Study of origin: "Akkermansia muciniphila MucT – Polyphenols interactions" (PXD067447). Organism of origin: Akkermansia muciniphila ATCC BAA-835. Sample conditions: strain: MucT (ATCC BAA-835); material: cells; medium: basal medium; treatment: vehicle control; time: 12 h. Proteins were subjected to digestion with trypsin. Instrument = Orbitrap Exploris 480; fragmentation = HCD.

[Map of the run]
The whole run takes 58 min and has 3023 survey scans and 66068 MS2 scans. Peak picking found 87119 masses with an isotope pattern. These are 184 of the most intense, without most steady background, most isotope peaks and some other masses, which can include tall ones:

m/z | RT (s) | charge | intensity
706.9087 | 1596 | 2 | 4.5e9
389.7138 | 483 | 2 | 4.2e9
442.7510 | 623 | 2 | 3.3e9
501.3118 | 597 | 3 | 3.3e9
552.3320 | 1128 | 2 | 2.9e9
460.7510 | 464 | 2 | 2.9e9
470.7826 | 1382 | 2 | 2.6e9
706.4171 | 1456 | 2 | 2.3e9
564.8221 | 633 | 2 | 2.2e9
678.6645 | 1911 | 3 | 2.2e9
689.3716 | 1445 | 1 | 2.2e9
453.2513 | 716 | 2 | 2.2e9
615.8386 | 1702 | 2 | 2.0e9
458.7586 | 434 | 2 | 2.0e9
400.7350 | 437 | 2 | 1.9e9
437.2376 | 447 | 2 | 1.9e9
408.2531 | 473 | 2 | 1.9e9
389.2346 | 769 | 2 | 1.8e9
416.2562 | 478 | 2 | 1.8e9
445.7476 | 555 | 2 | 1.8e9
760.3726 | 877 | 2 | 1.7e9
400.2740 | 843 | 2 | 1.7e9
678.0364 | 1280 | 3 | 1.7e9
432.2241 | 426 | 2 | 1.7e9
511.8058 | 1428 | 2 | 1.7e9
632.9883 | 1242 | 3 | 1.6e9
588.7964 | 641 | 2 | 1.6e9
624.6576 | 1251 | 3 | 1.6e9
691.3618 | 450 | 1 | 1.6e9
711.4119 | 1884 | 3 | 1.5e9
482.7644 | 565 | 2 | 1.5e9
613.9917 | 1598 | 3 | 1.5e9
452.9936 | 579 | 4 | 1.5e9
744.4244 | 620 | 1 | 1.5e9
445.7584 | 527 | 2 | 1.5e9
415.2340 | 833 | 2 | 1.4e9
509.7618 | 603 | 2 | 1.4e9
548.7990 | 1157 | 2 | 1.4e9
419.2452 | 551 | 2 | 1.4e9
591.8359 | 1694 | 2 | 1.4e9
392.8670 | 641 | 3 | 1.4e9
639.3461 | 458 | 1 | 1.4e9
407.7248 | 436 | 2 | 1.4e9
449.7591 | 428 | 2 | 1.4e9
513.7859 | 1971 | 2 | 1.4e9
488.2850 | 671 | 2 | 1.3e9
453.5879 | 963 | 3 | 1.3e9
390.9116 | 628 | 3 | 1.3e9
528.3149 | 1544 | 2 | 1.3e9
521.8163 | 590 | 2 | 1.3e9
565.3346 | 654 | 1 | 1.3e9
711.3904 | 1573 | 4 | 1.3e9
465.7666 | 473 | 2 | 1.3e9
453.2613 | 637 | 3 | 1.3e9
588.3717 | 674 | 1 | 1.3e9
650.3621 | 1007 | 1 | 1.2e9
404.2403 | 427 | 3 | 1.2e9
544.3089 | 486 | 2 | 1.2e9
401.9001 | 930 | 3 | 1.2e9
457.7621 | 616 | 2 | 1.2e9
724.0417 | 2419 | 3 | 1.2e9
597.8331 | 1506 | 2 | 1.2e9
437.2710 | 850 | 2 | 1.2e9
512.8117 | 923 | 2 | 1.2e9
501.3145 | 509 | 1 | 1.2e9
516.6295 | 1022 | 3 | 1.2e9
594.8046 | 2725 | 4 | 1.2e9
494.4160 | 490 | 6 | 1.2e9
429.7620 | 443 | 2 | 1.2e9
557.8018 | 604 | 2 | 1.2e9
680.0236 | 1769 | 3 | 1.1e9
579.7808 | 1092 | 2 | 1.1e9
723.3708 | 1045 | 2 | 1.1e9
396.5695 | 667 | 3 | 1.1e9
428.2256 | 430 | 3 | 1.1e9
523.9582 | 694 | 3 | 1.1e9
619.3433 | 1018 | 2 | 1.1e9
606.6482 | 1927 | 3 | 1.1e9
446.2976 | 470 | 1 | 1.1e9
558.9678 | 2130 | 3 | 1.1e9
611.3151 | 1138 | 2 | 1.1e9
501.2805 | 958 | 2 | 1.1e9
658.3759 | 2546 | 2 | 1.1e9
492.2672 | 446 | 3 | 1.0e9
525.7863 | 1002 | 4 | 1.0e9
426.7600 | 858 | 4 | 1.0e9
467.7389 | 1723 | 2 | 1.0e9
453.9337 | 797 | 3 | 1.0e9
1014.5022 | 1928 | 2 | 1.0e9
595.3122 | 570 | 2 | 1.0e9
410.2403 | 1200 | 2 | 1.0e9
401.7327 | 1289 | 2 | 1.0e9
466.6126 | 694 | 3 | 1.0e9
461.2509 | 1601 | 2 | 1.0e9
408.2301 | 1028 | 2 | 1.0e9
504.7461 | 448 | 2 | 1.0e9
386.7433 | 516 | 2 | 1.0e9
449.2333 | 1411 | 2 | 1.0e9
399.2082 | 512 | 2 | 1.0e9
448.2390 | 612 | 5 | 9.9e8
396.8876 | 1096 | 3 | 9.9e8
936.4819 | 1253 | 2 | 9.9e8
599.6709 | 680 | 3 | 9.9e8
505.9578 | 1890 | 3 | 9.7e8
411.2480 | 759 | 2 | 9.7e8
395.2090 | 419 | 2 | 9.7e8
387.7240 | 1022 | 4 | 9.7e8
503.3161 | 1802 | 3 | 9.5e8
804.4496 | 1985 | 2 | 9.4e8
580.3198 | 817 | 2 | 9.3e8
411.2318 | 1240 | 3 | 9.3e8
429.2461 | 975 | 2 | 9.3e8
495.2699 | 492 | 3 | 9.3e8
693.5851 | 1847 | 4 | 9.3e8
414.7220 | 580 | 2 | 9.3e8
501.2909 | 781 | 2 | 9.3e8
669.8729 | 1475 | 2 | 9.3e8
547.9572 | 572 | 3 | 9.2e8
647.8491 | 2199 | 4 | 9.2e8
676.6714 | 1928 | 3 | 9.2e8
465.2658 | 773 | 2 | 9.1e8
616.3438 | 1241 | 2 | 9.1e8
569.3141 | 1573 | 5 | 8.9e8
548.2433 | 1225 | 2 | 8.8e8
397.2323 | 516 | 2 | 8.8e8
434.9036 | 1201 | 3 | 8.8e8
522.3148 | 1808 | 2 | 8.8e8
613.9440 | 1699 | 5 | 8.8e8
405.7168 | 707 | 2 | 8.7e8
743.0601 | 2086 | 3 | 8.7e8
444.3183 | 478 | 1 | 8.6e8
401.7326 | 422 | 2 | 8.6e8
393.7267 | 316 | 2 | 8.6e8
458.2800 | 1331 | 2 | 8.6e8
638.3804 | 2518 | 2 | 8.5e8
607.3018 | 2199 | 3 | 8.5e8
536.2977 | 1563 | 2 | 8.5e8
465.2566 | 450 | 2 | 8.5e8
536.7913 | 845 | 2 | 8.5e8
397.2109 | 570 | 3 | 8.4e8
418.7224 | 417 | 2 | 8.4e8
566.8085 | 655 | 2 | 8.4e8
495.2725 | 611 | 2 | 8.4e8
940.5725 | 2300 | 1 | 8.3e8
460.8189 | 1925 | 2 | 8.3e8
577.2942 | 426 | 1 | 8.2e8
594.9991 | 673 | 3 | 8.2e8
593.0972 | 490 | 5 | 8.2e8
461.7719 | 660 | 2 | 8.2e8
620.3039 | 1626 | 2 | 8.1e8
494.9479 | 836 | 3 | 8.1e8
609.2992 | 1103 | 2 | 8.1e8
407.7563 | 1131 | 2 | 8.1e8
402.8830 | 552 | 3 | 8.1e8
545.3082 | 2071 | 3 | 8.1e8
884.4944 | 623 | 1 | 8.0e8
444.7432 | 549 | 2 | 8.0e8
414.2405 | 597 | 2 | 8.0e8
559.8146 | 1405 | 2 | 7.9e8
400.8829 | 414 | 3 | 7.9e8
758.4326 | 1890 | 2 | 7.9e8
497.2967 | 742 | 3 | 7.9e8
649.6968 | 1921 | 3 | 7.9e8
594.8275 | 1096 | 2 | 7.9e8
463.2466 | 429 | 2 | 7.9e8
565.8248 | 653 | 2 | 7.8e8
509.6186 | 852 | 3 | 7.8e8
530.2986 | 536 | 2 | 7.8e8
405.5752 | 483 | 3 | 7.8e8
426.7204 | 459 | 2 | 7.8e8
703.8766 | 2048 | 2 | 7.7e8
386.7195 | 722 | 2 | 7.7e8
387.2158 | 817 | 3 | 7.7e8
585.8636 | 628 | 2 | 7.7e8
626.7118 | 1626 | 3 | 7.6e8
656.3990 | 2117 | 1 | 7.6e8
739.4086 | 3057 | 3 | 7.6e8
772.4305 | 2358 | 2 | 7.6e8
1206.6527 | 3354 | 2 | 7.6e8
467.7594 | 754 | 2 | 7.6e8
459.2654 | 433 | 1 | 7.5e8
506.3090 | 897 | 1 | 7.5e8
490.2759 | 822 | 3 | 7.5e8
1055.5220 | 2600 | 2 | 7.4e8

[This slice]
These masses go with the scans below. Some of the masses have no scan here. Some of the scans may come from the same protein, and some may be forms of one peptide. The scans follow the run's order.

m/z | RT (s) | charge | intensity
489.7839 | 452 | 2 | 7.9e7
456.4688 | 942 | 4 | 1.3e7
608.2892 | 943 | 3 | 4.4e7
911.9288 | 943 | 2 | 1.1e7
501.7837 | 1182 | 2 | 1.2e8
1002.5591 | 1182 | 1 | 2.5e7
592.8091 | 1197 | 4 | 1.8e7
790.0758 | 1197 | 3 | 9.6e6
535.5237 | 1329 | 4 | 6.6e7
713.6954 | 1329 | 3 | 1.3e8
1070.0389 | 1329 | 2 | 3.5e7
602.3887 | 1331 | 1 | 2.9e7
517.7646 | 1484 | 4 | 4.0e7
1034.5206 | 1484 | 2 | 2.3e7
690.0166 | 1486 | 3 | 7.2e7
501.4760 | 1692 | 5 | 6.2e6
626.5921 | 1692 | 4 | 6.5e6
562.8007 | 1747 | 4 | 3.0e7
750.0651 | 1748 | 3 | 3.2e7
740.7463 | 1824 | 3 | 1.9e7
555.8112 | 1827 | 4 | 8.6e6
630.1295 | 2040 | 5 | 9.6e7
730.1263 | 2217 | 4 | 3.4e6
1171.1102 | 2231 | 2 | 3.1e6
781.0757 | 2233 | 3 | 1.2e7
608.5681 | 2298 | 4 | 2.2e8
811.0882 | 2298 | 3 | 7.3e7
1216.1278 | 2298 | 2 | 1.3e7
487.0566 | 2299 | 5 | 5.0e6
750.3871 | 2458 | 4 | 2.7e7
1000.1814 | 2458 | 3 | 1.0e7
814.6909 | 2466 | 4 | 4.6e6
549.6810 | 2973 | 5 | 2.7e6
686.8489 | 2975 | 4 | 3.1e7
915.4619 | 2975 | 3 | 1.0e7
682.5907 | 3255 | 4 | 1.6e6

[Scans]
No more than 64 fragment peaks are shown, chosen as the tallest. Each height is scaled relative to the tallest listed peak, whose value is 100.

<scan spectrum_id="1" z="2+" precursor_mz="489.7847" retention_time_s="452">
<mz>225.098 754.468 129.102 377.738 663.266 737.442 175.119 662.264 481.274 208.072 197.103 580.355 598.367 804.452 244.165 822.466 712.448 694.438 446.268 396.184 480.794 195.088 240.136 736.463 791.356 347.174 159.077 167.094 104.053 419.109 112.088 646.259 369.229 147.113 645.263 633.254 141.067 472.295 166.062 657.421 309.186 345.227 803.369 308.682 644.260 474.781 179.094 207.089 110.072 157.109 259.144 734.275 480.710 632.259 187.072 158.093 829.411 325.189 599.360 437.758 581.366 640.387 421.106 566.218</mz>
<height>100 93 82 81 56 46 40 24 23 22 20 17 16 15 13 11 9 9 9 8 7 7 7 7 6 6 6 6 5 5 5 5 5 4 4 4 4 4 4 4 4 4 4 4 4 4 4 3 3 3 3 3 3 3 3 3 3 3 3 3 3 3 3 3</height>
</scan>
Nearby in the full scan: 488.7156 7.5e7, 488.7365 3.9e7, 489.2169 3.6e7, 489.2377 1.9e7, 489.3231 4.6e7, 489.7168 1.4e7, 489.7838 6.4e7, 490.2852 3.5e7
Shortlist: {"SHPNLVRR": "99%"}
Peak identities:
- 110.072: Imm-H
- 112.088: Imm-R-NH3
- 157.109: y1-H2O
- 158.093: y1-NH3
- 175.119: y1
- 197.103: a2
- 207.089: b2-H2O
- 225.098: b2
- 325.189: PNL internal
- 369.229: y6-NH3++
- 377.738: y6++
- 437.758: y7-NH3++
- 446.268: y7++
- 481.274: precursor-NH3++
- 580.355: PNLVR internal
- 640.387: y5-NH3
- 657.421: y5
- 737.442: y6-NH3
- 754.468: y6
- 804.452: b7

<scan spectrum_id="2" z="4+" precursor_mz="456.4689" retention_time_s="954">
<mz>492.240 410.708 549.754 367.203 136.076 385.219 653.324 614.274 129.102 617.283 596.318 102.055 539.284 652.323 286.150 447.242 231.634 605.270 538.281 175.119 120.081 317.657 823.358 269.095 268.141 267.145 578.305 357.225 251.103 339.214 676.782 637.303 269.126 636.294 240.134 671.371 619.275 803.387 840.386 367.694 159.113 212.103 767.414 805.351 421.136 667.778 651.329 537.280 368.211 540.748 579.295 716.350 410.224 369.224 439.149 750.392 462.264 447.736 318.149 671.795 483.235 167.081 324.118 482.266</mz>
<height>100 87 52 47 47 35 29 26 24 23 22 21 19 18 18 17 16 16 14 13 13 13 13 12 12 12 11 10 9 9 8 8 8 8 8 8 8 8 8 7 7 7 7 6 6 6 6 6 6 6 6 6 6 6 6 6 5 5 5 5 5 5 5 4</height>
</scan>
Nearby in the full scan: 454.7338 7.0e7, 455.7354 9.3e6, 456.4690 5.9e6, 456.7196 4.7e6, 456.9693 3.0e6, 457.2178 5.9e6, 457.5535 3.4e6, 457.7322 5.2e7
Shortlist: {"ERVPNEDYSVGDRMR": "99%"}
Peak identities:
- 102.055: a1
- 136.076: Imm-Y
- 175.119: y1
- 212.103: PN internal
- 231.634: y3++
- 251.103: YS internal
- 268.141: b2-H2O
- 269.126: b2-NH3
- 286.150: b2
- 317.657: y5++
- 357.225: a3
- 385.219: b3
- 410.708: y7++
- 462.264: y3
- 483.235: y8-H2O++
- 492.240: y8++
- 540.748: y9-H2O++
- 549.754: y9++
- 578.305: b5-H2O
- 596.318: b5
- 605.270: y10-H2O++
- 614.274: y10++
- 617.283: y5-NH3
- 716.350: y6-NH3
- 803.387: y7-NH3
- 823.358: b7-NH3
- 840.386: b7

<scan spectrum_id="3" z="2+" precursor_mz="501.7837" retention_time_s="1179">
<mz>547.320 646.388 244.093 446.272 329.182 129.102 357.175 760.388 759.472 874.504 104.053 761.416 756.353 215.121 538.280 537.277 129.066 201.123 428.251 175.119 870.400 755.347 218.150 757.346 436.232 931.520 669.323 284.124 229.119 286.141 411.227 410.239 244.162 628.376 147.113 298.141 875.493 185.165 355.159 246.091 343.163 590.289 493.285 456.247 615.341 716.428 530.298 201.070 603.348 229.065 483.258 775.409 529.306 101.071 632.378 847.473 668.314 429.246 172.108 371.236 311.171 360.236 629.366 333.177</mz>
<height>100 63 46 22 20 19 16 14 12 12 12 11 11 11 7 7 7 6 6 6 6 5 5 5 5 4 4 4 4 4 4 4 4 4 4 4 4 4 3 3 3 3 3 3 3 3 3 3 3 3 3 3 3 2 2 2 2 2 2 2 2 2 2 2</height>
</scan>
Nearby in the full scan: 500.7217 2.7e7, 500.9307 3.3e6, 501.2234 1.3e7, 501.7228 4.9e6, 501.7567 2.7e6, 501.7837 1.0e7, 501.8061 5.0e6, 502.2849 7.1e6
Shortlist: {"AGDLVTGTIR": "99%"}
Peak identities:
- 101.071: a2
- 129.066: b2
- 175.119: y1
- 201.123: VT internal
- 229.119: DL internal
- 244.093: b3
- 286.141: GDL internal
- 329.182: a4
- 357.175: b4
- 371.236: y3-H2O
- 428.251: a5
- 429.246: y4-NH3
- 446.272: y4
- 456.247: b5
- 529.306: y5-H2O
- 530.298: y5-NH3
- 547.320: y5
- 628.376: y6-H2O
- 629.366: y6-NH3
- 646.388: y6
- 759.472: y7
- 874.504: y8
- 931.520: y9
Looks chimeric with: MNSMTGFGR, 2+, precursor 500.72. Ions: b2 246.091, y4 436.232, y5 537.277, y6 668.314, y7 755.347

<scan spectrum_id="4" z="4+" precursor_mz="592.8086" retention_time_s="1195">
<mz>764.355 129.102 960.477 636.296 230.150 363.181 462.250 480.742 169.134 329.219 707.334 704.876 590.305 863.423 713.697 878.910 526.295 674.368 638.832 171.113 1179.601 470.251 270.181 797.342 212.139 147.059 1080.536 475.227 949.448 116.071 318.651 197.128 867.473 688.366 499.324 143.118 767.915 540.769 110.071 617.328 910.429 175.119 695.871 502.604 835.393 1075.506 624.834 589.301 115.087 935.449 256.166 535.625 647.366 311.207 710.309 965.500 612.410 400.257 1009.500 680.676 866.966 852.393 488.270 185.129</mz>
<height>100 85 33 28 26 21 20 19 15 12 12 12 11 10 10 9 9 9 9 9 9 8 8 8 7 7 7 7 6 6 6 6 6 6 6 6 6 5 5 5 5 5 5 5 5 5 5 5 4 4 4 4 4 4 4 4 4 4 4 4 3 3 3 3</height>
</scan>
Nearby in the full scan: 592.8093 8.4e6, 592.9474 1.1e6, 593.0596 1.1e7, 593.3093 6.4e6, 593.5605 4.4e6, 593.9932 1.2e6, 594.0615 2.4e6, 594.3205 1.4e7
Shortlist: {"VAVISHDDKVDPVGACVGM[+15.9949]RGAR": "90%"}
Peak identities:
- 110.071: Imm-H
- 143.118: a2
- 171.113: b2
- 175.119: y1
- 270.181: b3
- 590.305: b11++
- 638.832: b12++
- 688.366: b13++
- 965.500: b9
- 1075.506: y11-NH3
- 1179.601: b11

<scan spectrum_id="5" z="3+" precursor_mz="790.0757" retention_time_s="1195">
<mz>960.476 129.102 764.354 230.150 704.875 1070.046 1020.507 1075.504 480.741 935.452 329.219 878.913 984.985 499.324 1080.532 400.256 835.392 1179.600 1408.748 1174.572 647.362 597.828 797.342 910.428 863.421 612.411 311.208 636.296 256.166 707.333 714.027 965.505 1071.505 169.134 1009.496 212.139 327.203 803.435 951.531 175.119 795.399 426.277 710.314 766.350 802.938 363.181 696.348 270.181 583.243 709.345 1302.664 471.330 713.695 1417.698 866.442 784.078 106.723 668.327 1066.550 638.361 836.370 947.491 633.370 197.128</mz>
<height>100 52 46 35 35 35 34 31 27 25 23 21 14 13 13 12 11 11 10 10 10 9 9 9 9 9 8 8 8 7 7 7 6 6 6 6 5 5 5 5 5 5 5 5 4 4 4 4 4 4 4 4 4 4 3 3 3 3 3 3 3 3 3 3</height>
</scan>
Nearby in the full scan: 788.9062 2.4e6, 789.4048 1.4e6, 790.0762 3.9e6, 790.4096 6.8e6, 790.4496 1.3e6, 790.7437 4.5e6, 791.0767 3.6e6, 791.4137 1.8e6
The same neutral mass as scan 4, at another charge and at about the same time. The peaks in common include scan 4's b3, b9, b11 and y1.
Shortlist: {"VAVISHDDKVDPVGACVGM[+15.9949]RGAR": "60%", "something else": "40%"}
Peak identities:
- 175.119: y1
- 270.181: b3
- 784.078: precursor-H2O+++
- 795.399: b16-NH3++
- 947.491: b9-H2O
- 965.505: b9
- 1075.504: y11-NH3
- 1179.600: b11

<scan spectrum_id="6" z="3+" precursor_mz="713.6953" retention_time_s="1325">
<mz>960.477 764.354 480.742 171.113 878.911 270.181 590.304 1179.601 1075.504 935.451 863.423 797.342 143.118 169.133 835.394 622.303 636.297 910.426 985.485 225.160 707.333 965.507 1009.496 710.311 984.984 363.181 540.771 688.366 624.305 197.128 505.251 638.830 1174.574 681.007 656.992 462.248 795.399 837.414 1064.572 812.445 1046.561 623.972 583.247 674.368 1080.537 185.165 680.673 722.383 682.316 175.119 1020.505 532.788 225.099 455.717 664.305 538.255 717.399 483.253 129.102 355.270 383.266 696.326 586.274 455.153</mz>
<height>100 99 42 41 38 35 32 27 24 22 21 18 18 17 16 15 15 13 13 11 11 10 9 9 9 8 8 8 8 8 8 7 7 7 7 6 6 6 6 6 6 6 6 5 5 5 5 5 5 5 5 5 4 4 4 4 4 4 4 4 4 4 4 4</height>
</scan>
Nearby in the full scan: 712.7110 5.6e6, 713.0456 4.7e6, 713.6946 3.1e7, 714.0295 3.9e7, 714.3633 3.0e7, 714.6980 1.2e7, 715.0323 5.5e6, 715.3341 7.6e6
Against scan 4, this peptide measures about 229.14 Da lighter. Recurring here: scan 4's b2, b3, b9, b11, b11++, b12++, b13++ and y1.
Shortlist: {"VAVISHDDKVDPVGAC[+71.0371]VGMR": "90%"}
Peak identities:
- 143.118: a2
- 169.133: PV-CO internal
- 171.113: b2
- 175.119: y1
- 197.128: PV internal
- 225.099: SH internal
- 270.181: b3
- 355.270: a4
- 363.181: y3
- 383.266: b4
- 455.153: SHDD internal
- 462.248: y4
- 480.742: y9++
- 483.253: b9++
- 532.788: b10++
- 538.255: y10++
- 590.304: b11++
- 623.972: y17+++
- 624.305: y17+++ M+1
- 636.297: y5
- 638.830: b12++
- 656.992: y18+++
- 680.673: y19+++
- 681.007: y19+++ M+1
- 688.366: b13++
- 707.333: y6
- 722.383: b7
- 764.354: y7
- 835.394: y15++
- 837.414: b8
- 863.423: y8
- 878.911: y16++
- 935.451: y17++
- 960.477: y9
- 965.507: b9
- 984.984: y18++
- 985.485: y18++ M+1
- 1020.505: y19++
- 1046.561: b10-H2O
- 1064.572: b10
- 1075.504: y10
- 1174.574: y11
- 1179.601: b11

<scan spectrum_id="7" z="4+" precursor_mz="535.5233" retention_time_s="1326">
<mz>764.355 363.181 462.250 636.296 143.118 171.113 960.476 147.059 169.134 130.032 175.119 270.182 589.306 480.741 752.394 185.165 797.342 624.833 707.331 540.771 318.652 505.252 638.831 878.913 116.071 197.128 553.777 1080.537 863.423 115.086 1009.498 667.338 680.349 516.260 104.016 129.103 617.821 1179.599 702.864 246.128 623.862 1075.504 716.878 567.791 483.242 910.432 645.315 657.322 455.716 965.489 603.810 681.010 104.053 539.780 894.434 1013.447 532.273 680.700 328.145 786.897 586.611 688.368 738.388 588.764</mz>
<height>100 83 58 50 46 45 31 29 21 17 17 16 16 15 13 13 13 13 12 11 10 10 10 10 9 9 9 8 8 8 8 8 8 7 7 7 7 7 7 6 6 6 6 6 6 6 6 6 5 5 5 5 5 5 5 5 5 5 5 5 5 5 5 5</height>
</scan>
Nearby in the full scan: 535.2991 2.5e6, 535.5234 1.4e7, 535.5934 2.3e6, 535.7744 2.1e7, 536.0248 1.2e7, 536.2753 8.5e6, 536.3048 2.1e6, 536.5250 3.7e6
The same neutral mass as scan 6, at another charge and at about the same time. Shared peaks include scan 6's y5, y6, y7, y8, y9, y9++, y10 and y16++.
Shortlist: {"VAVISHDDKVDPVGAC[+71.0371]VGMR": "90%"}
Peak identities:
- 104.053: Imm-M
- 143.118: a2
- 169.134: PV-CO internal
- 171.113: b2
- 175.119: y1
- 197.128: PV internal
- 270.182: b3
- 318.652: y5++
- 363.181: y3
- 462.250: y4
- 480.741: y9++
- 636.296: y5
- 638.831: b12++
- 688.368: b13++
- 707.331: y6
- 716.878: b14++
- 752.394: b15++
- 764.355: y7
- 863.423: y8
- 878.913: y16++
- 960.476: y9
- 1075.504: y10
- 1179.599: b11

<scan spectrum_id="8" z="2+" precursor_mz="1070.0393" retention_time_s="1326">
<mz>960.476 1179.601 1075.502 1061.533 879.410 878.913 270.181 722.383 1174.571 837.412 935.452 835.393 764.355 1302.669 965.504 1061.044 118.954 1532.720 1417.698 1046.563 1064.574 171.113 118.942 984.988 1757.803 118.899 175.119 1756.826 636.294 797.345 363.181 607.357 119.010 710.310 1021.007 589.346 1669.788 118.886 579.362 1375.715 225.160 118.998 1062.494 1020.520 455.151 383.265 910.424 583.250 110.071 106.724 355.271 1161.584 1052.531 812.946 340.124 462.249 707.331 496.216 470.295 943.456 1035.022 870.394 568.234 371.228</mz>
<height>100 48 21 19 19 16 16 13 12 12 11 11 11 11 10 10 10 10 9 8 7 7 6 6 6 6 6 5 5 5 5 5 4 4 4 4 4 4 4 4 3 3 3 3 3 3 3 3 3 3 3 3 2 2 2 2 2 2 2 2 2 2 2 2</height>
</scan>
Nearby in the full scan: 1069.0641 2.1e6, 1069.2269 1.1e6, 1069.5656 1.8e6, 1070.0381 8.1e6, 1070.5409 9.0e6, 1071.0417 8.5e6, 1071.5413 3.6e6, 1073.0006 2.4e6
Same neutral mass as scan 6, in a different charge state and at about the same time. Recurring here: scan 6's y7, y9, y10, y11, y15++, y16++, y17++ and y18++.
Shortlist: {"VAVISHDDKVDPVGAC[+71.0371]VGMR": "90%"}
Peak identities:
- 110.071: Imm-H
- 171.113: b2
- 175.119: y1
- 270.181: b3
- 340.124: SHD internal
- 355.271: a4
- 363.181: y3
- 371.228: AVIS internal
- 383.265: b4
- 455.151: SHDD internal
- 462.249: y4
- 470.295: b5
- 496.216: HDDK internal
- 579.362: a6
- 589.346: b6-H2O
- 607.357: b6
- 636.294: y5
- 707.331: y6
- 722.383: b7
- 764.355: y7
- 835.393: y15++
- 837.412: b8
- 870.394: y16-NH3++
- 878.913: y16++
- 879.410: y16++ M+1
- 935.452: y17++
- 943.456: y9-NH3
- 960.476: y9
- 965.504: b9
- 984.988: y18++
- 1046.563: b10-H2O
- 1061.533: precursor-NH3++
- 1064.574: b10
- 1075.502: y10
- 1161.584: b11-H2O
- 1174.571: y11
- 1179.601: b11
- 1302.669: y12
- 1375.715: b13
- 1417.698: y13
- 1532.720: y14
- 1669.788: y15
- 1756.826: y16

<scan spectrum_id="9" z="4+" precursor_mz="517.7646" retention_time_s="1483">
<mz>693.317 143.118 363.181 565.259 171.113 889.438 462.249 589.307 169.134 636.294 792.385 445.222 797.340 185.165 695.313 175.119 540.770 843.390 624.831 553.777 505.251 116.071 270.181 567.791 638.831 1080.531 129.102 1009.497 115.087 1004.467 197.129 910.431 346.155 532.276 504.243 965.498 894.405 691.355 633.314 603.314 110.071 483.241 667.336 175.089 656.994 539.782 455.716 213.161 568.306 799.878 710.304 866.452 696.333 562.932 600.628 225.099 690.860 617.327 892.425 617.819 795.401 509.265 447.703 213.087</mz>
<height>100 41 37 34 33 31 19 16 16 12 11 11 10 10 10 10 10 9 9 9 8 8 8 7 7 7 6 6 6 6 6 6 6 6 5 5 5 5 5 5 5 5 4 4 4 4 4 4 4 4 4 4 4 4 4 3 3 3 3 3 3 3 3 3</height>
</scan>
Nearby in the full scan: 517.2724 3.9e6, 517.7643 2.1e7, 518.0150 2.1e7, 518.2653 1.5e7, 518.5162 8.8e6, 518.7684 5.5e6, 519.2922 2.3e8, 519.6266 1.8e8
Relative to scan 8, this peptide measures about 71.03 Da lighter. Recurring here: scan 8's b2, b3, b9, y1, y3 and y4. Moved by the same mass: scan 8's y5 to 565.259, y6 to 636.294, y7 to 693.317, y9 to 889.438, y10 to 1004.467.
Shortlist: {"VAVISHDDKVDPVGACVGMR": "99%"}
Peak identities:
- 110.071: Imm-H
- 143.118: a2
- 169.134: PV-CO internal
- 171.113: b2
- 175.119: y1
- 185.165: VI-CO internal
- 197.129: PV internal
- 213.087: DP internal
- 213.161: VI internal
- 225.099: SH internal
- 270.181: b3
- 346.155: y3-NH3
- 363.181: y3
- 445.222: y9++
- 462.249: y4
- 565.259: y5
- 633.314: y18+++
- 636.294: y6
- 638.831: b12++
- 656.994: y19+++
- 693.317: y7
- 792.385: y8
- 799.878: y15++
- 843.390: y16++
- 889.438: y9
- 965.498: b9
- 1004.467: y10

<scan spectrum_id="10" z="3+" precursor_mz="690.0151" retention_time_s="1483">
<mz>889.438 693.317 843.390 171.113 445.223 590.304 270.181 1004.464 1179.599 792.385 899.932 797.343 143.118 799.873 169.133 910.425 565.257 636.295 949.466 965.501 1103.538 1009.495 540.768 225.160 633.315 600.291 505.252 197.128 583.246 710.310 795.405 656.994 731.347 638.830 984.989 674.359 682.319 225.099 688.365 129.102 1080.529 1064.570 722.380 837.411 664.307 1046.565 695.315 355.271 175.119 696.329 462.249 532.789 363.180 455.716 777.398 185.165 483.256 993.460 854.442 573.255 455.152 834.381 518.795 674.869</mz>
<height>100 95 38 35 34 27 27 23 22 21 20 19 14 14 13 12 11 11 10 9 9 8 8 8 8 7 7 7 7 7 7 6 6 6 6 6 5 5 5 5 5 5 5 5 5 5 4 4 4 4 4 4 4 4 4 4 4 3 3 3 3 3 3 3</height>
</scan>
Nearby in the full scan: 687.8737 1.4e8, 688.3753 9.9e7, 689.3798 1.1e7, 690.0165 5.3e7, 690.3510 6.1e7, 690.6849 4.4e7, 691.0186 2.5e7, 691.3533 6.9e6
Same neutral mass as scan 9, in a different charge state and at about the same time. Shared peaks include scan 9's y8, y9, y9++, y10, y15++, y16++, y18+++ and y19+++.
Shortlist: {"VAVISHDDKVDPVGACVGMR": "99%"}
Peak identities:
- 143.118: a2
- 169.133: PV-CO internal
- 171.113: b2
- 175.119: y1
- 197.128: PV internal
- 225.099: SH internal
- 270.181: b3
- 363.180: y3
- 445.223: y9++
- 455.152: SHDD internal
- 462.249: y4
- 483.256: b9++
- 532.789: b10++
- 565.257: y5
- 590.304: b11++
- 600.291: y17+++
- 633.315: y18+++
- 636.295: y6
- 638.830: b12++
- 656.994: y19+++
- 688.365: b13++
- 693.317: y7
- 722.380: b7
- 731.347: y14++
- 792.385: y8
- 799.873: y15++
- 834.381: y16-H2O++
- 837.411: b8
- 843.390: y16++
- 889.438: y9
- 899.932: y17++
- 949.466: y18++
- 965.501: b9
- 984.989: y19++
- 1004.464: y10
- 1046.565: b10-H2O
- 1064.570: b10
- 1103.538: y11
- 1179.599: b11

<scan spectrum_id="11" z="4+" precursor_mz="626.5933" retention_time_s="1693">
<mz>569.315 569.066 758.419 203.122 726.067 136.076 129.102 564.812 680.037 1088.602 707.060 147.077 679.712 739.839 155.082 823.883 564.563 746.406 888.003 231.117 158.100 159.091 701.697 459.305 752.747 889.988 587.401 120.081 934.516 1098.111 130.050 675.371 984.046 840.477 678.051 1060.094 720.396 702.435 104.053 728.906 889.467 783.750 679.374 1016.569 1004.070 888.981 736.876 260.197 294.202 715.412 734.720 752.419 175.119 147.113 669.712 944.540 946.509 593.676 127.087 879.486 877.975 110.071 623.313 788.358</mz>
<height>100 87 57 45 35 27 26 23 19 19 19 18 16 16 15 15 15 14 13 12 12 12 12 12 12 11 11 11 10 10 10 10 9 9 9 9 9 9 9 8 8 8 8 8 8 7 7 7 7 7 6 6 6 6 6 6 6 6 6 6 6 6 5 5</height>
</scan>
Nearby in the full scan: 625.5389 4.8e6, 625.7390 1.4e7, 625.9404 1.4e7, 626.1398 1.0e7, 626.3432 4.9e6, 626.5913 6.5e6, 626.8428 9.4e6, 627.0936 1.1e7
Shortlist: {"MVPGSGSINYLRAEINVDKGKVR": "90%"}
Peak identities:
- 104.053: Imm-M
- 136.076: Imm-Y
- 175.119: y1
- 203.122: a2
- 231.117: b2
- 294.202: y5++
- 459.305: y4
- 569.066: y21++++
- 569.315: y21++++ M+1
- 587.401: y5
- 678.051: y18+++
- 702.435: y6
- 707.060: y19+++
- 726.067: y20+++
- 758.419: y21+++
- 879.486: y15-NH3++
- 888.003: y15++
- 944.540: y16++
- 1016.569: y18++
- 1060.094: y19++
- 1088.602: y20++

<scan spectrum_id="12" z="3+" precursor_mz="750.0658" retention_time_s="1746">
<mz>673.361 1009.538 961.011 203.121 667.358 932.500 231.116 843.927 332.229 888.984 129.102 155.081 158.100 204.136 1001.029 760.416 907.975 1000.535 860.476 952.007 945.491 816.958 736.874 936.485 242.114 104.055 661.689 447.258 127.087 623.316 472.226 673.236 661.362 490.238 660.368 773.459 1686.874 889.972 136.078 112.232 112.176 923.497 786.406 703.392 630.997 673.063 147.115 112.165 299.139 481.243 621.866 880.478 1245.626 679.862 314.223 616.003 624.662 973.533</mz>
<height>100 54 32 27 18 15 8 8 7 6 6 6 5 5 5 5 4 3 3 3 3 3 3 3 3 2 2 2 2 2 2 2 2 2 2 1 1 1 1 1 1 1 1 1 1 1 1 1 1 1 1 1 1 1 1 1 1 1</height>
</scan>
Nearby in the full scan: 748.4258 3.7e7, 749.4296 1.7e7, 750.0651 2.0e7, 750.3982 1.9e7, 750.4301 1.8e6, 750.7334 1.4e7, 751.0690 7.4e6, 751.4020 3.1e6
Compared with scan 11, the neutral mass is about 255.17 Da lighter. Recurring here: scan 11's b2. Moved by the same mass, divided by the ion's charge: that scan's y4 to 204.136 (y2 here), y5 to 332.229 (y3 here), y6 to 447.258 (y4 here), y15++ to 760.416 (y13++ here), y16++ to 816.958 (y14++ here).
Shortlist: {"MVPGSGSINYLRAEINVDKGK": "99%"}
Peak identities:
- 104.055: Imm-M
- 127.087: PG-CO internal
- 129.102: y1-H2O
- 136.078: Imm-Y
- 147.115: y1
- 155.081: PG internal
- 203.121: a2
- 204.136: y2
- 231.116: b2
- 242.114: PGS internal
- 332.229: y3
- 447.258: y4
- 472.226: b5
- 621.866: y11++
- 660.368: y6
- 673.361: y19+++
- 703.392: y12++
- 760.416: y13++
- 773.459: y7
- 786.406: b15-NH3++
- 816.958: y14++
- 860.476: y15++
- 880.478: y16-NH3++
- 888.984: y16++
- 923.497: y17-H2O++
- 932.500: y17++
- 952.007: y18-H2O++
- 961.011: y18++
- 973.533: y9
- 1000.535: y19-H2O++
- 1001.029: y19-NH3++
- 1009.538: y19++

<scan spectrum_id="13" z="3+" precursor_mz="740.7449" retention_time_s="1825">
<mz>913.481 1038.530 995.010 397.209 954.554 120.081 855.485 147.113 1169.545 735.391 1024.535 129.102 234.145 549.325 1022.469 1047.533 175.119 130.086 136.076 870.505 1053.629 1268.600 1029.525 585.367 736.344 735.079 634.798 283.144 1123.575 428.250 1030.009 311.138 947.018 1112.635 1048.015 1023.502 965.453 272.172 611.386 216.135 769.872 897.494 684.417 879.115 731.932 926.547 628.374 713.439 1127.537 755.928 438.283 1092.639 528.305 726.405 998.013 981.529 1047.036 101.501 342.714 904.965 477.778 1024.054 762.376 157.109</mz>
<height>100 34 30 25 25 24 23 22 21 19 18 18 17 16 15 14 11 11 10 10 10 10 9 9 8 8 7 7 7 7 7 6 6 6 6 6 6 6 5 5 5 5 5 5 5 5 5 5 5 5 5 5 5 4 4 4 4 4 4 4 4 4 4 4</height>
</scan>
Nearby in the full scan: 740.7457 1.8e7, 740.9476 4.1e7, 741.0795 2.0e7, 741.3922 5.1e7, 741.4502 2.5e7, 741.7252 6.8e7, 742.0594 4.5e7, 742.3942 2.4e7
Shortlist: {"FYVVEVRTEARGPEVILSR": "60%", "something else": "40%"}
Peak identities:
- 120.081: Imm-F
- 136.076: Imm-Y
- 157.109: y1-H2O
- 175.119: y1
- 283.144: a2
- 311.138: b2
- 549.325: y10++
- 870.505: y8
- 897.494: y16-NH3++
- 1123.575: b9
Looks chimeric with: RAPIFVGGGVVFGPRPCDYSK, 3+, precursor 741.39. Ions: y1 147.113, y2 234.145, y3 397.209, b4 438.283, b6 684.417, b9 855.485, b10 954.554, y8 965.453, y9 1022.469, y10 1169.545, y11 1268.600

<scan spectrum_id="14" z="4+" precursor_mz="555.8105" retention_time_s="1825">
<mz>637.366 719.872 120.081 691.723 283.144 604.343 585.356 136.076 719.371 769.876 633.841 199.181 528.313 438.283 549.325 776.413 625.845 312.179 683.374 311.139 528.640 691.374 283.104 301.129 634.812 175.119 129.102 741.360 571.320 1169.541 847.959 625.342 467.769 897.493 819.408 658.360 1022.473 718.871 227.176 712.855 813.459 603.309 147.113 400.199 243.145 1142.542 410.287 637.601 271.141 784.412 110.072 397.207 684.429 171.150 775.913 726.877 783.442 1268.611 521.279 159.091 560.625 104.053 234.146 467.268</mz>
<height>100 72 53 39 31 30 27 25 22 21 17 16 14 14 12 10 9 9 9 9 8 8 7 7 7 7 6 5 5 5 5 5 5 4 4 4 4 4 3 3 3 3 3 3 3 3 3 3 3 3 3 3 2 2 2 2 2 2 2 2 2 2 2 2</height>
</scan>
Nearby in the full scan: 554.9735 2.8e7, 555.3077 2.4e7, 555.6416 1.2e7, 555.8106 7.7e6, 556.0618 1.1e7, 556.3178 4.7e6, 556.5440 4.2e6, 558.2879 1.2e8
Shortlist: {"FYVVEVRTEARGPEVILSR": "90%"}
Peak identities:
- 120.081: Imm-F
- 136.076: Imm-Y
- 175.119: y1
- 199.181: IL-CO internal
- 227.176: IL internal
- 283.144: a2
- 311.139: b2
- 549.325: y10++
- 571.320: y15+++
- 604.343: y16+++
- 637.366: y17+++
- 691.723: y18+++
- 719.371: b6-H2O
- 783.442: y14-NH3++
- 847.959: y15-NH3++
- 897.493: y16-NH3++
Looks chimeric with: RAPIFVGGGVVFGPRPCDYSK, 4+, precursor 556.29. Ions: y1 147.113, y2 234.146, y3 397.207, b4 438.283, y9 1022.473, y10 1169.541, y11 1268.611

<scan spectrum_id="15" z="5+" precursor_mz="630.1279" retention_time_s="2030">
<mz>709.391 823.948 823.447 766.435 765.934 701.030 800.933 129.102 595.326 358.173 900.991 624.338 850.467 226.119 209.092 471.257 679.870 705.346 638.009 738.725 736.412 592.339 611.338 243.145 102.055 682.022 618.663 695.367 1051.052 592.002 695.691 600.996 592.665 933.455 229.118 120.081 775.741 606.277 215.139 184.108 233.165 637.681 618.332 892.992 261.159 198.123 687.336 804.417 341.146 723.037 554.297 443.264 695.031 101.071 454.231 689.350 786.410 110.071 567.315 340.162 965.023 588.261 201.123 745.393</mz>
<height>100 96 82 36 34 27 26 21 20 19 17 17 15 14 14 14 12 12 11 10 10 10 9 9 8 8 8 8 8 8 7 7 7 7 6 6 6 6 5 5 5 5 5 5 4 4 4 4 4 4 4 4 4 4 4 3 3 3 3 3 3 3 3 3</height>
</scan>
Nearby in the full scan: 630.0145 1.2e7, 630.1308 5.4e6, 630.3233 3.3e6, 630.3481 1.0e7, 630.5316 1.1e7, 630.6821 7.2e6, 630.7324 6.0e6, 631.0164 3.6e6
Shortlist: {"LFESEVVEIGDQTVEIHGIAREAGYRTK": "99%"}
Peak identities:
- 101.071: Imm-Q
- 102.055: Imm-E
- 110.071: Imm-H
- 120.081: Imm-F
- 129.102: y1-H2O
- 233.165: a2
- 243.145: b2-H2O
- 261.159: b2
- 588.261: b5-H2O
- 600.996: y16+++
- 606.277: b5
- 611.338: y11++
- 679.870: y12++
- 682.022: y18+++
- 687.336: b6-H2O
- 701.030: y19+++
- 705.346: b6
- 736.412: y13++
- 738.725: y20+++
- 786.410: b7-H2O
- 800.933: y14++
- 804.417: b7
- 850.467: y15++
- 900.991: y16++
- 933.455: b8
- 965.023: y17++
- 1051.052: y19++

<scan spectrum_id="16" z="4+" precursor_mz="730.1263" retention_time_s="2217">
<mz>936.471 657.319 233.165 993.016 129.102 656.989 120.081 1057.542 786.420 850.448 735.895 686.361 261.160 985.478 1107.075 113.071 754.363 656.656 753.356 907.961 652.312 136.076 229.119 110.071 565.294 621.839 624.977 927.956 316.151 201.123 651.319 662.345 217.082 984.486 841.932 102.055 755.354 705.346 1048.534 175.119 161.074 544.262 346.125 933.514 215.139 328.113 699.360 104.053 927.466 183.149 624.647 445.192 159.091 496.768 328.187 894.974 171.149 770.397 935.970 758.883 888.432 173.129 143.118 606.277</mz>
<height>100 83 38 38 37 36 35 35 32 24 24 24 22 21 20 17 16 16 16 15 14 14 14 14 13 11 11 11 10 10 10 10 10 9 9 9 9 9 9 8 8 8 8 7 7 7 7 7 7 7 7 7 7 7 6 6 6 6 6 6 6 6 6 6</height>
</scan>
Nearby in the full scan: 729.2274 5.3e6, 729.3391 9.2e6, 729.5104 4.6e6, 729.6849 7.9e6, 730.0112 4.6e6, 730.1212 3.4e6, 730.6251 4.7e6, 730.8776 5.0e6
Compared with scan 15, the neutral mass is about 229.13 Da lighter. The peaks in common include that scan's b2, b5 and b6. Moved by the same mass, divided by the ion's charge: that scan's y11++ to 496.768 (y9++ here), y12++ to 565.294 (y10++ here), y13++ to 621.839 (y11++ here), y14++ to 686.361 (y12++ here), y15++ to 735.895 (y13++ here).
Shortlist: {"LFESEVVEIGDQTVEIHGIAREAGYR": "99%"}
Peak identities:
- 102.055: Imm-E
- 110.071: Imm-H
- 120.081: Imm-F
- 136.076: Imm-Y
- 173.129: TV-CO internal
- 175.119: y1
- 201.123: TV internal
- 217.082: ES internal
- 229.119: EV internal
- 233.165: a2
- 261.160: b2
- 316.151: SEV internal
- 328.113: ESE-H2O internal
- 328.187: EVV internal
- 346.125: ESE internal
- 445.192: ESEV internal
- 496.768: y9++
- 565.294: y10++
- 606.277: b5
- 621.839: y11++
- 624.647: y17+++
- 624.977: y17+++ M+1
- 662.345: y18+++
- 686.361: y12++
- 705.346: b6
- 735.895: y13++
- 786.420: y14++
- 841.932: y15-NH3++
- 850.448: y15++
- 907.961: y16++
- 927.466: y17-H2O++
- 927.956: y17-NH3++
- 936.471: y17++
- 993.016: y18++
- 1048.534: b19++
- 1057.542: y19++
- 1107.075: y20++

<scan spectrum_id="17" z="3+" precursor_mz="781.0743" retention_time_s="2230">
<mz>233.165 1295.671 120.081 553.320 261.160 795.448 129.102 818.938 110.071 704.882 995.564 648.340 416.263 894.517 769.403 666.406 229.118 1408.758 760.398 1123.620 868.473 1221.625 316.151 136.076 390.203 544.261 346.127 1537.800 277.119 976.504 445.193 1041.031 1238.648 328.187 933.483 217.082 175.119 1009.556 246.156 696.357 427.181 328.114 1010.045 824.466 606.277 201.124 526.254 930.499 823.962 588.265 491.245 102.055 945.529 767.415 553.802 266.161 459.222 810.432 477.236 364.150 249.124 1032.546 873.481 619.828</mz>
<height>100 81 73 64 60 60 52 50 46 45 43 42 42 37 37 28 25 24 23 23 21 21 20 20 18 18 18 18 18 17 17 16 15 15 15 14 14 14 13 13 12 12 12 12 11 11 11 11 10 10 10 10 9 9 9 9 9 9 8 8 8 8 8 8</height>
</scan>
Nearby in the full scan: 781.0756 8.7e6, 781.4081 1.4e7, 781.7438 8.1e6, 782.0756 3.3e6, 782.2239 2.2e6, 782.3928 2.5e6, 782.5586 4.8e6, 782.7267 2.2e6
Compared with scan 16, the neutral mass is about 576.28 Da lighter. The peaks in common include scan 16's b2, b5 and y1. Shifted by that mass, divided by the ion's charge: that scan's y16++ to 619.828 (y11++ here), y17++ to 648.340 (y12++ here), y18++ to 704.882 (y13++ here), y19++ to 769.403 (y14++ here), y20++ to 818.938 (y15++ here).
Shortlist: {"LFESEVVEIGDQTVEIHGIAR": "99%"}
Peak identities:
- 102.055: Imm-E
- 110.071: Imm-H
- 120.081: Imm-F
- 175.119: y1
- 201.124: TV internal
- 217.082: ES internal
- 229.118: EV internal
- 233.165: a2
- 246.156: y2
- 249.124: FE-CO internal
- 261.160: b2
- 277.119: FE internal
- 316.151: SEV internal
- 328.114: ESE-H2O internal
- 328.187: EVV internal
- 346.127: ESE internal
- 364.150: FES internal
- 390.203: b3
- 416.263: y4
- 445.193: ESEV internal
- 459.222: b4-H2O
- 477.236: b4
- 553.320: y5
- 553.802: y10-NH3++
- 588.265: b5-H2O
- 606.277: b5
- 619.828: y11++
- 648.340: y12++
- 666.406: y6
- 704.882: y13++
- 760.398: y14-H2O++
- 769.403: y14++
- 795.448: y7
- 810.432: y15-NH3++
- 818.938: y15++
- 868.473: y16++
- 894.517: y8
- 976.504: y18++
- 995.564: y9
- 1041.031: y19++
- 1123.620: y10
- 1221.625: y11-NH3
- 1238.648: y11
- 1295.671: y12
- 1408.758: y13
- 1537.800: y14

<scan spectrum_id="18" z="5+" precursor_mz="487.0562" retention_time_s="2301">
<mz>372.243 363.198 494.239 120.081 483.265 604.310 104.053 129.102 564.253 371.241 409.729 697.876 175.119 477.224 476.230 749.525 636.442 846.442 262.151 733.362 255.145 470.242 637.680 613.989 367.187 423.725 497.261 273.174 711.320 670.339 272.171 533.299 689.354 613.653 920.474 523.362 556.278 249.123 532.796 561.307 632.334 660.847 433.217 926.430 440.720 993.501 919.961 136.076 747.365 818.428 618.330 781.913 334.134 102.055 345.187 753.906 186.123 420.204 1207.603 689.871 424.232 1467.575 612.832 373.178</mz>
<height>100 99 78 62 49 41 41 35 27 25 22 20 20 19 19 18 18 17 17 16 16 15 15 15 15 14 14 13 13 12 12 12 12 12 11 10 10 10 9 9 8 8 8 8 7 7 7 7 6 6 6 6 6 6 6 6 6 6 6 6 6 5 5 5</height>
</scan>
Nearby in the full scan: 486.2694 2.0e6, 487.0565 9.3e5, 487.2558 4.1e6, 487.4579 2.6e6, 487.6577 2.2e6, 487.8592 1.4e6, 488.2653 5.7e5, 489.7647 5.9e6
Shortlist: {"RFEKGDIFVDLGKFEGVMTSR": "99%"}
Peak identities:
- 102.055: Imm-E
- 104.053: Imm-M
- 120.081: Imm-F
- 175.119: y1
- 186.123: KG internal
- 262.151: y2
- 345.187: y3-H2O
- 363.198: y3
- 367.187: b6++
- 423.725: b7++
- 433.217: b3
- 476.230: y4-H2O
- 494.239: y4
- 497.261: b8++
- 556.278: y10++
- 561.307: b4
- 604.310: b10++
- 612.832: y11++
- 613.653: b16+++
- 613.989: b16+++ M+1
- 618.330: b5
- 660.847: b11++
- 670.339: y12++
- 689.354: b12++
- 733.362: b6
- 818.428: b14-NH3++
- 846.442: b7
- 919.961: b16++
- 926.430: y8
- 993.501: b8
- 1207.603: b10

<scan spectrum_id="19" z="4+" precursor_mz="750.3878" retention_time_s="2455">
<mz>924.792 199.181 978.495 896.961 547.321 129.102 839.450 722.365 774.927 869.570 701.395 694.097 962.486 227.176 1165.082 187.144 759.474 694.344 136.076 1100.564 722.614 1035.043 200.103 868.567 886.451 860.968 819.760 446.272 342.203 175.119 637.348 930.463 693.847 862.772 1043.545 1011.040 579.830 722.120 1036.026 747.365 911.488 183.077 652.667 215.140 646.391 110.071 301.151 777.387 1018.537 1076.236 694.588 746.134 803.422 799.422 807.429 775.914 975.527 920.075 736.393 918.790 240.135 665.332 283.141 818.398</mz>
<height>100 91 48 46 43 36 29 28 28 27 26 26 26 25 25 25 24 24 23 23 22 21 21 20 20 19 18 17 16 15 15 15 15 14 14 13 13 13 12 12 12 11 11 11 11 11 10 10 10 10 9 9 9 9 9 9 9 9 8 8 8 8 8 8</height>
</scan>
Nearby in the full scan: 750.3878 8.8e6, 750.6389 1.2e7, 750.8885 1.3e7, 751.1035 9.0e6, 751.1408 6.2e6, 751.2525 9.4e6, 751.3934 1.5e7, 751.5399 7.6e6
Against scan 3, the neutral mass is about 1995.97 Da heavier. Shared peaks include scan 3's y1, y4, y5, y6 and y7.
Shortlist: {"LLDAEKEMLYDEFKDRAGDLVTGTIR": "99%"}
Peak identities:
- 136.076: Imm-Y
- 175.119: y1
- 187.144: TI-CO internal
- 199.181: a2
- 215.140: TI internal
- 227.176: b2
- 342.203: b3
- 446.272: y4
- 547.321: y5
- 579.830: y11++
- 637.348: y12++
- 646.391: y6
- 652.667: y17+++
- 693.847: y24++++
- 694.097: y24++++ M+1
- 694.344: y24++++ M+2
- 701.395: y13++
- 722.120: y25++++
- 722.365: y25++++ M+1
- 722.614: y25++++ M+2
- 746.134: precursor-NH3++++
- 747.365: b19+++
- 759.474: y7
- 774.927: y14++
- 799.422: b7
- 819.760: y21+++
- 839.450: y15++
- 862.772: y22+++
- 886.451: y23+++
- 896.961: y16++
- 924.792: y24+++
- 930.463: b8
- 962.486: y25+++
- 978.495: y17++
- 1035.043: y18++
- 1043.545: b9
- 1100.564: y19++
- 1165.082: y20++

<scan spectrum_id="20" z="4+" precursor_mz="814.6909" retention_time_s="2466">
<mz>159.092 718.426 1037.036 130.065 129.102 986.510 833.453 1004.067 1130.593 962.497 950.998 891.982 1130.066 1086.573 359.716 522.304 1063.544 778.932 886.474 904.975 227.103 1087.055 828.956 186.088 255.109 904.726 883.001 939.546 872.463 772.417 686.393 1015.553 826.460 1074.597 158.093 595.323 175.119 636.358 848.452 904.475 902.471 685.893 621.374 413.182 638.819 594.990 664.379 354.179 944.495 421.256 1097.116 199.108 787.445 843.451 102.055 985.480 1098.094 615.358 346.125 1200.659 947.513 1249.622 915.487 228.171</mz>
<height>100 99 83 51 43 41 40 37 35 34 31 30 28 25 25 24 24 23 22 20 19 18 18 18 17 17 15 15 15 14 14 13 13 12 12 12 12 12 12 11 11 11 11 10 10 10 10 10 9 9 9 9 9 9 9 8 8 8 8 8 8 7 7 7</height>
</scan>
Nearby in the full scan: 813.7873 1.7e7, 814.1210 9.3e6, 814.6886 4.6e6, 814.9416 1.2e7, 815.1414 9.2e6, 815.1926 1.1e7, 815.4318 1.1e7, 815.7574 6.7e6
Shortlist: {"VKNIVRELNNEKVDILEWTEDPVTFVR": "99%"}
Peak identities:
- 102.055: Imm-E
- 158.093: y1-NH3
- 159.092: Imm-W
- 175.119: y1
- 228.171: b2
- 346.125: TED internal
- 359.716: y6++
- 421.256: y3
- 522.304: y4
- 621.374: y5
- 718.426: y6
- 826.460: b14++
- 833.453: y7
- 883.001: b15++
- 939.546: b16++
- 962.497: y8
- 1004.067: b17++
- 1063.544: y9
- 1087.055: y18-NH3++
- 1097.116: b18++
- 1249.622: y10

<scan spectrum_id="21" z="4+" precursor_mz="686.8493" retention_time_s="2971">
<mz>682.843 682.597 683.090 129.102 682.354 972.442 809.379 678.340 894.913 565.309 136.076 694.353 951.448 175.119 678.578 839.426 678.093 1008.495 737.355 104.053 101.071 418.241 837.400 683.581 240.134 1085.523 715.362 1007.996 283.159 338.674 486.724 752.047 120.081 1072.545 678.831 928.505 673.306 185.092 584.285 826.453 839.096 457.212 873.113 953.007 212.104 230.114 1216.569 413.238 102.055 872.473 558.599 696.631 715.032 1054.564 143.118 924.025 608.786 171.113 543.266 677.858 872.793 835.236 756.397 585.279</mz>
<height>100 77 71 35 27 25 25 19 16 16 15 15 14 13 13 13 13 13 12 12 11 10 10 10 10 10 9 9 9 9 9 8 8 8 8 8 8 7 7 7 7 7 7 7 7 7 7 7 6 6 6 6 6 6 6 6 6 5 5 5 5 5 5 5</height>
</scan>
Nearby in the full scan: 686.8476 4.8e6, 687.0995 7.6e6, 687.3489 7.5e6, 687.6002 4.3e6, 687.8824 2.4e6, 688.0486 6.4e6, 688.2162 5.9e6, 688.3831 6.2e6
Shortlist: {"QTMLQKLLDAEKEMLYDEFKDR": "99%"}
Peak identities:
- 101.071: a1
- 102.055: Imm-E
- 104.053: Imm-M
- 120.081: Imm-F
- 136.076: Imm-Y
- 175.119: y1
- 212.104: b2-H2O
- 230.114: b2
- 283.159: y4++
- 338.674: y5-H2O++
- 413.238: b7-H2O++
- 418.241: y3
- 457.212: b4-NH3
- 486.724: y7++
- 543.266: y8++
- 558.599: y13+++
- 565.309: y4
- 584.285: b5-H2O
- 608.786: y9++
- 673.306: y10++
- 682.597: precursor-NH3++++
- 682.843: precursor-NH3++++ M+1
- 683.090: precursor-NH3++++ M+2
- 694.353: y5
- 715.032: y17+++
- 715.362: y17+++ M+1
- 737.355: y11++
- 756.397: b13-NH3++
- 809.379: y6
- 826.453: b7-NH3
- 837.400: y13++
- 839.096: y20+++
- 839.426: y20+++ M+1
- 894.913: y14++
- 951.448: y15++
- 972.442: y7
- 1007.996: y16++
- 1008.495: y16++ M+1
- 1054.564: b9-NH3
- 1085.523: y8
- 1216.569: y9

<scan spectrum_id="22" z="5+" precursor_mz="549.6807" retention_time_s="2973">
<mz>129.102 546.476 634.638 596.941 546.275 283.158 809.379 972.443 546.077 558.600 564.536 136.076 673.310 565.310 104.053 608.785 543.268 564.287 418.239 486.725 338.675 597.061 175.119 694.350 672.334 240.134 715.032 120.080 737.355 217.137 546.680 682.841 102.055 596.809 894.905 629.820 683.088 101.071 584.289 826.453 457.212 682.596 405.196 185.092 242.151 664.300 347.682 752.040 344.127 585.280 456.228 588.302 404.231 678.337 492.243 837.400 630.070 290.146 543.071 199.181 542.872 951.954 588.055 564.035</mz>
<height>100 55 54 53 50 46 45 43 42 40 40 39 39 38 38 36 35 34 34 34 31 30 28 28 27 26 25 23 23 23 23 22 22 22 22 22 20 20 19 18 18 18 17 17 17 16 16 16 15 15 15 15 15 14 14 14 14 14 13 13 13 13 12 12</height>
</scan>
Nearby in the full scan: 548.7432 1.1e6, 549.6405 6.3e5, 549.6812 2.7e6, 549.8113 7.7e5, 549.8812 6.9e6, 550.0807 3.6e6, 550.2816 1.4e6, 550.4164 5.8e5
Same neutral mass as scan 21, in a different charge state and at about the same time. Recurring here: that scan's y8++, y9++, y10++, y11++, y13++, y13+++, y14++ and y17+++.
Shortlist: {"QTMLQKLLDAEKEMLYDEFKDR": "99%"}
Peak identities:
- 101.071: a1
- 102.055: Imm-E
- 104.053: Imm-M
- 120.080: Imm-F
- 136.076: Imm-Y
- 175.119: y1
- 242.151: LQ internal
- 283.158: y4++
- 290.146: y2
- 338.675: y5-H2O++
- 344.127: b3-NH3
- 347.682: y5++
- 405.196: y6++
- 418.239: y3
- 456.228: b4-H2O
- 457.212: b4-NH3
- 486.725: y7++
- 543.268: y8++
- 546.077: precursor-H2O^5
- 546.275: precursor-NH3^5
- 546.476: precursor-NH3^5 M+1
- 546.680: precursor-NH3^5 M+2
- 558.600: y13+++
- 565.310: y4
- 584.289: b5-H2O
- 596.941: y14+++
- 608.785: y9++
- 634.638: y15+++
- 664.300: y10-H2O++
- 672.334: y16+++
- 673.310: y10++
- 694.350: y5
- 715.032: y17+++
- 737.355: y11++
- 809.379: y6
- 826.453: b7-NH3
- 837.400: y13++
- 894.905: y14++
- 972.443: y7

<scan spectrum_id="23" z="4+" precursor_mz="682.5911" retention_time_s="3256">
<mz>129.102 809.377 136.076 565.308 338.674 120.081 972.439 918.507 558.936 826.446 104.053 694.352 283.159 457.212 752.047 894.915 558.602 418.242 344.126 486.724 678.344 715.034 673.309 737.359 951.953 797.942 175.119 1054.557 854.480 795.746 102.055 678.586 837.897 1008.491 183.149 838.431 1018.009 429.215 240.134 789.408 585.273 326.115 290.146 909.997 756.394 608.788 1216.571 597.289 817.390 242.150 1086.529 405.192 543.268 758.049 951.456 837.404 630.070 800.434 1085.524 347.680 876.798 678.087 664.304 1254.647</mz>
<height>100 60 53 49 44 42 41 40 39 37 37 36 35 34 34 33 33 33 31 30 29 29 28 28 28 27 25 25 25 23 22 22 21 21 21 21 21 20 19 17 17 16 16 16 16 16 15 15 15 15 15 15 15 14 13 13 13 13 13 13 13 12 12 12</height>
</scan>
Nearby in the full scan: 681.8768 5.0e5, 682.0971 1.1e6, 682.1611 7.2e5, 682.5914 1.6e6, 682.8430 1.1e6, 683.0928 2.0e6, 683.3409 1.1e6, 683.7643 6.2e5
Compared with scan 22, this peptide measures about 17.03 Da lighter. Shared peaks include that scan's y8++, y9++, y10++, y11++, y13++, y13+++, y14++ and y17+++.
Shortlist: {"[-17.0265]-QTMLQKLLDAEKEMLYDEFKDR": "99%"}
Peak identities:
- 102.055: Imm-E
- 104.053: Imm-M
- 120.081: Imm-F
- 136.076: Imm-Y
- 175.119: y1
- 242.150: LQ internal
- 283.159: y4++
- 290.146: y2
- 326.115: b3-H2O
- 338.674: y5-H2O++
- 344.126: b3
- 347.680: y5++
- 405.192: y6++
- 418.242: y3
- 429.215: a4
- 457.212: b4
- 486.724: y7++
- 543.268: y8++
- 558.602: y13+++
- 558.936: y13+++ M+1
- 565.308: y4
- 585.273: b5
- 608.788: y9++
- 664.304: y10-H2O++
- 673.309: y10++
- 678.087: precursor-H2O++++
- 678.344: precursor-NH3++++
- 694.352: y5
- 715.034: y17+++
- 737.359: y11++
- 756.394: b13++
- 809.377: y6
- 826.446: b7
- 837.404: y13++
- 894.915: y14++
- 951.456: y15++
- 951.953: y15++ M+1
- 972.439: y7
- 1008.491: b17-H2O++
- 1054.557: b9
- 1085.524: y8
- 1086.529: y8 M+1
- 1216.571: y9
- 1254.647: b11

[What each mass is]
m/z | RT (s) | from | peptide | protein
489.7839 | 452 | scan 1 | SHPNLVRR | nusA
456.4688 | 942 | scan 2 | ERVPNEDYSVGDRMR | nusA
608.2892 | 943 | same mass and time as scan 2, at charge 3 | ERVPNEDYSVGDRMR | nusA
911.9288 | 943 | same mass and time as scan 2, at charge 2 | ERVPNEDYSVGDRMR | nusA
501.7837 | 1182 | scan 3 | AGDLVTGTIR | nusA
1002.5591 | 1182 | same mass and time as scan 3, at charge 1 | AGDLVTGTIR | nusA
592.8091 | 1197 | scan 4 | VAVISHDDKVDPVGACVGM[+15.9949]RGAR | nusA
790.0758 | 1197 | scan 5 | VAVISHDDKVDPVGACVGM[+15.9949]RGAR (uncertain) | nusA, if the peptide is right
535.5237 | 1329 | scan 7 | VAVISHDDKVDPVGAC[+71.0371]VGMR | nusA
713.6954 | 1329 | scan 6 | VAVISHDDKVDPVGAC[+71.0371]VGMR | nusA
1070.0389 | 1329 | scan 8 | VAVISHDDKVDPVGAC[+71.0371]VGMR | nusA
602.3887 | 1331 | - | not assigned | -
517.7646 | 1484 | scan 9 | VAVISHDDKVDPVGACVGMR | nusA
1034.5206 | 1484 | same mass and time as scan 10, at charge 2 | VAVISHDDKVDPVGACVGMR | nusA
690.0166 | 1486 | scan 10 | VAVISHDDKVDPVGACVGMR | nusA
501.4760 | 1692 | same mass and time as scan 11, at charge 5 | MVPGSGSINYLRAEINVDKGKVR | nusA
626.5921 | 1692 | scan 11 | MVPGSGSINYLRAEINVDKGKVR | nusA
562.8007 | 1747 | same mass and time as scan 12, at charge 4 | MVPGSGSINYLRAEINVDKGK | nusA
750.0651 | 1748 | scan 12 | MVPGSGSINYLRAEINVDKGK | nusA
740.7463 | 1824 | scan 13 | FYVVEVRTEARGPEVILSR (uncertain) | nusA, if the peptide is right
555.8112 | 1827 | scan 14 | FYVVEVRTEARGPEVILSR | nusA
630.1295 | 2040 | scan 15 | LFESEVVEIGDQTVEIHGIAREAGYRTK | nusA
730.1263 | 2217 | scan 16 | LFESEVVEIGDQTVEIHGIAREAGYR | nusA
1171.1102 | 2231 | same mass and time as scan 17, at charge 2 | LFESEVVEIGDQTVEIHGIAR | nusA
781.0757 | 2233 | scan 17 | LFESEVVEIGDQTVEIHGIAR | nusA
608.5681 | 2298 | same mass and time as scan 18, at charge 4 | RFEKGDIFVDLGKFEGVMTSR | nusA
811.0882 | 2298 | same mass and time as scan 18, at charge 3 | RFEKGDIFVDLGKFEGVMTSR | nusA
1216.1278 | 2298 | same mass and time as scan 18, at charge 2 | RFEKGDIFVDLGKFEGVMTSR | nusA
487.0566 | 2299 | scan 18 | RFEKGDIFVDLGKFEGVMTSR | nusA
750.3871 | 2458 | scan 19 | LLDAEKEMLYDEFKDRAGDLVTGTIR | nusA
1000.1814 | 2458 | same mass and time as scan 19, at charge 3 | LLDAEKEMLYDEFKDRAGDLVTGTIR | nusA
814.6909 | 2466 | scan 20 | VKNIVRELNNEKVDILEWTEDPVTFVR | nusA
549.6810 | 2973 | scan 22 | QTMLQKLLDAEKEMLYDEFKDR | nusA
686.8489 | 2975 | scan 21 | QTMLQKLLDAEKEMLYDEFKDR | nusA
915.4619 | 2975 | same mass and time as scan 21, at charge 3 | QTMLQKLLDAEKEMLYDEFKDR | nusA
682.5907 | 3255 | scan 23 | [-17.0265]-QTMLQKLLDAEKEMLYDEFKDR | nusA

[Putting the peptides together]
- Scans 1, 2, 3, 4, 6, 7, 8, 9, 10, 11, 12, 14, 15, 16, 17, 18, 19, 20, 21, 22 and 23: 15 peptides of Transcription termination/antitermination protein NusA (nusA, B2UQQ4). These scans cover residues 38-60 and 117-289 of its 431 residues. Scans 5 and 13 may belong here too.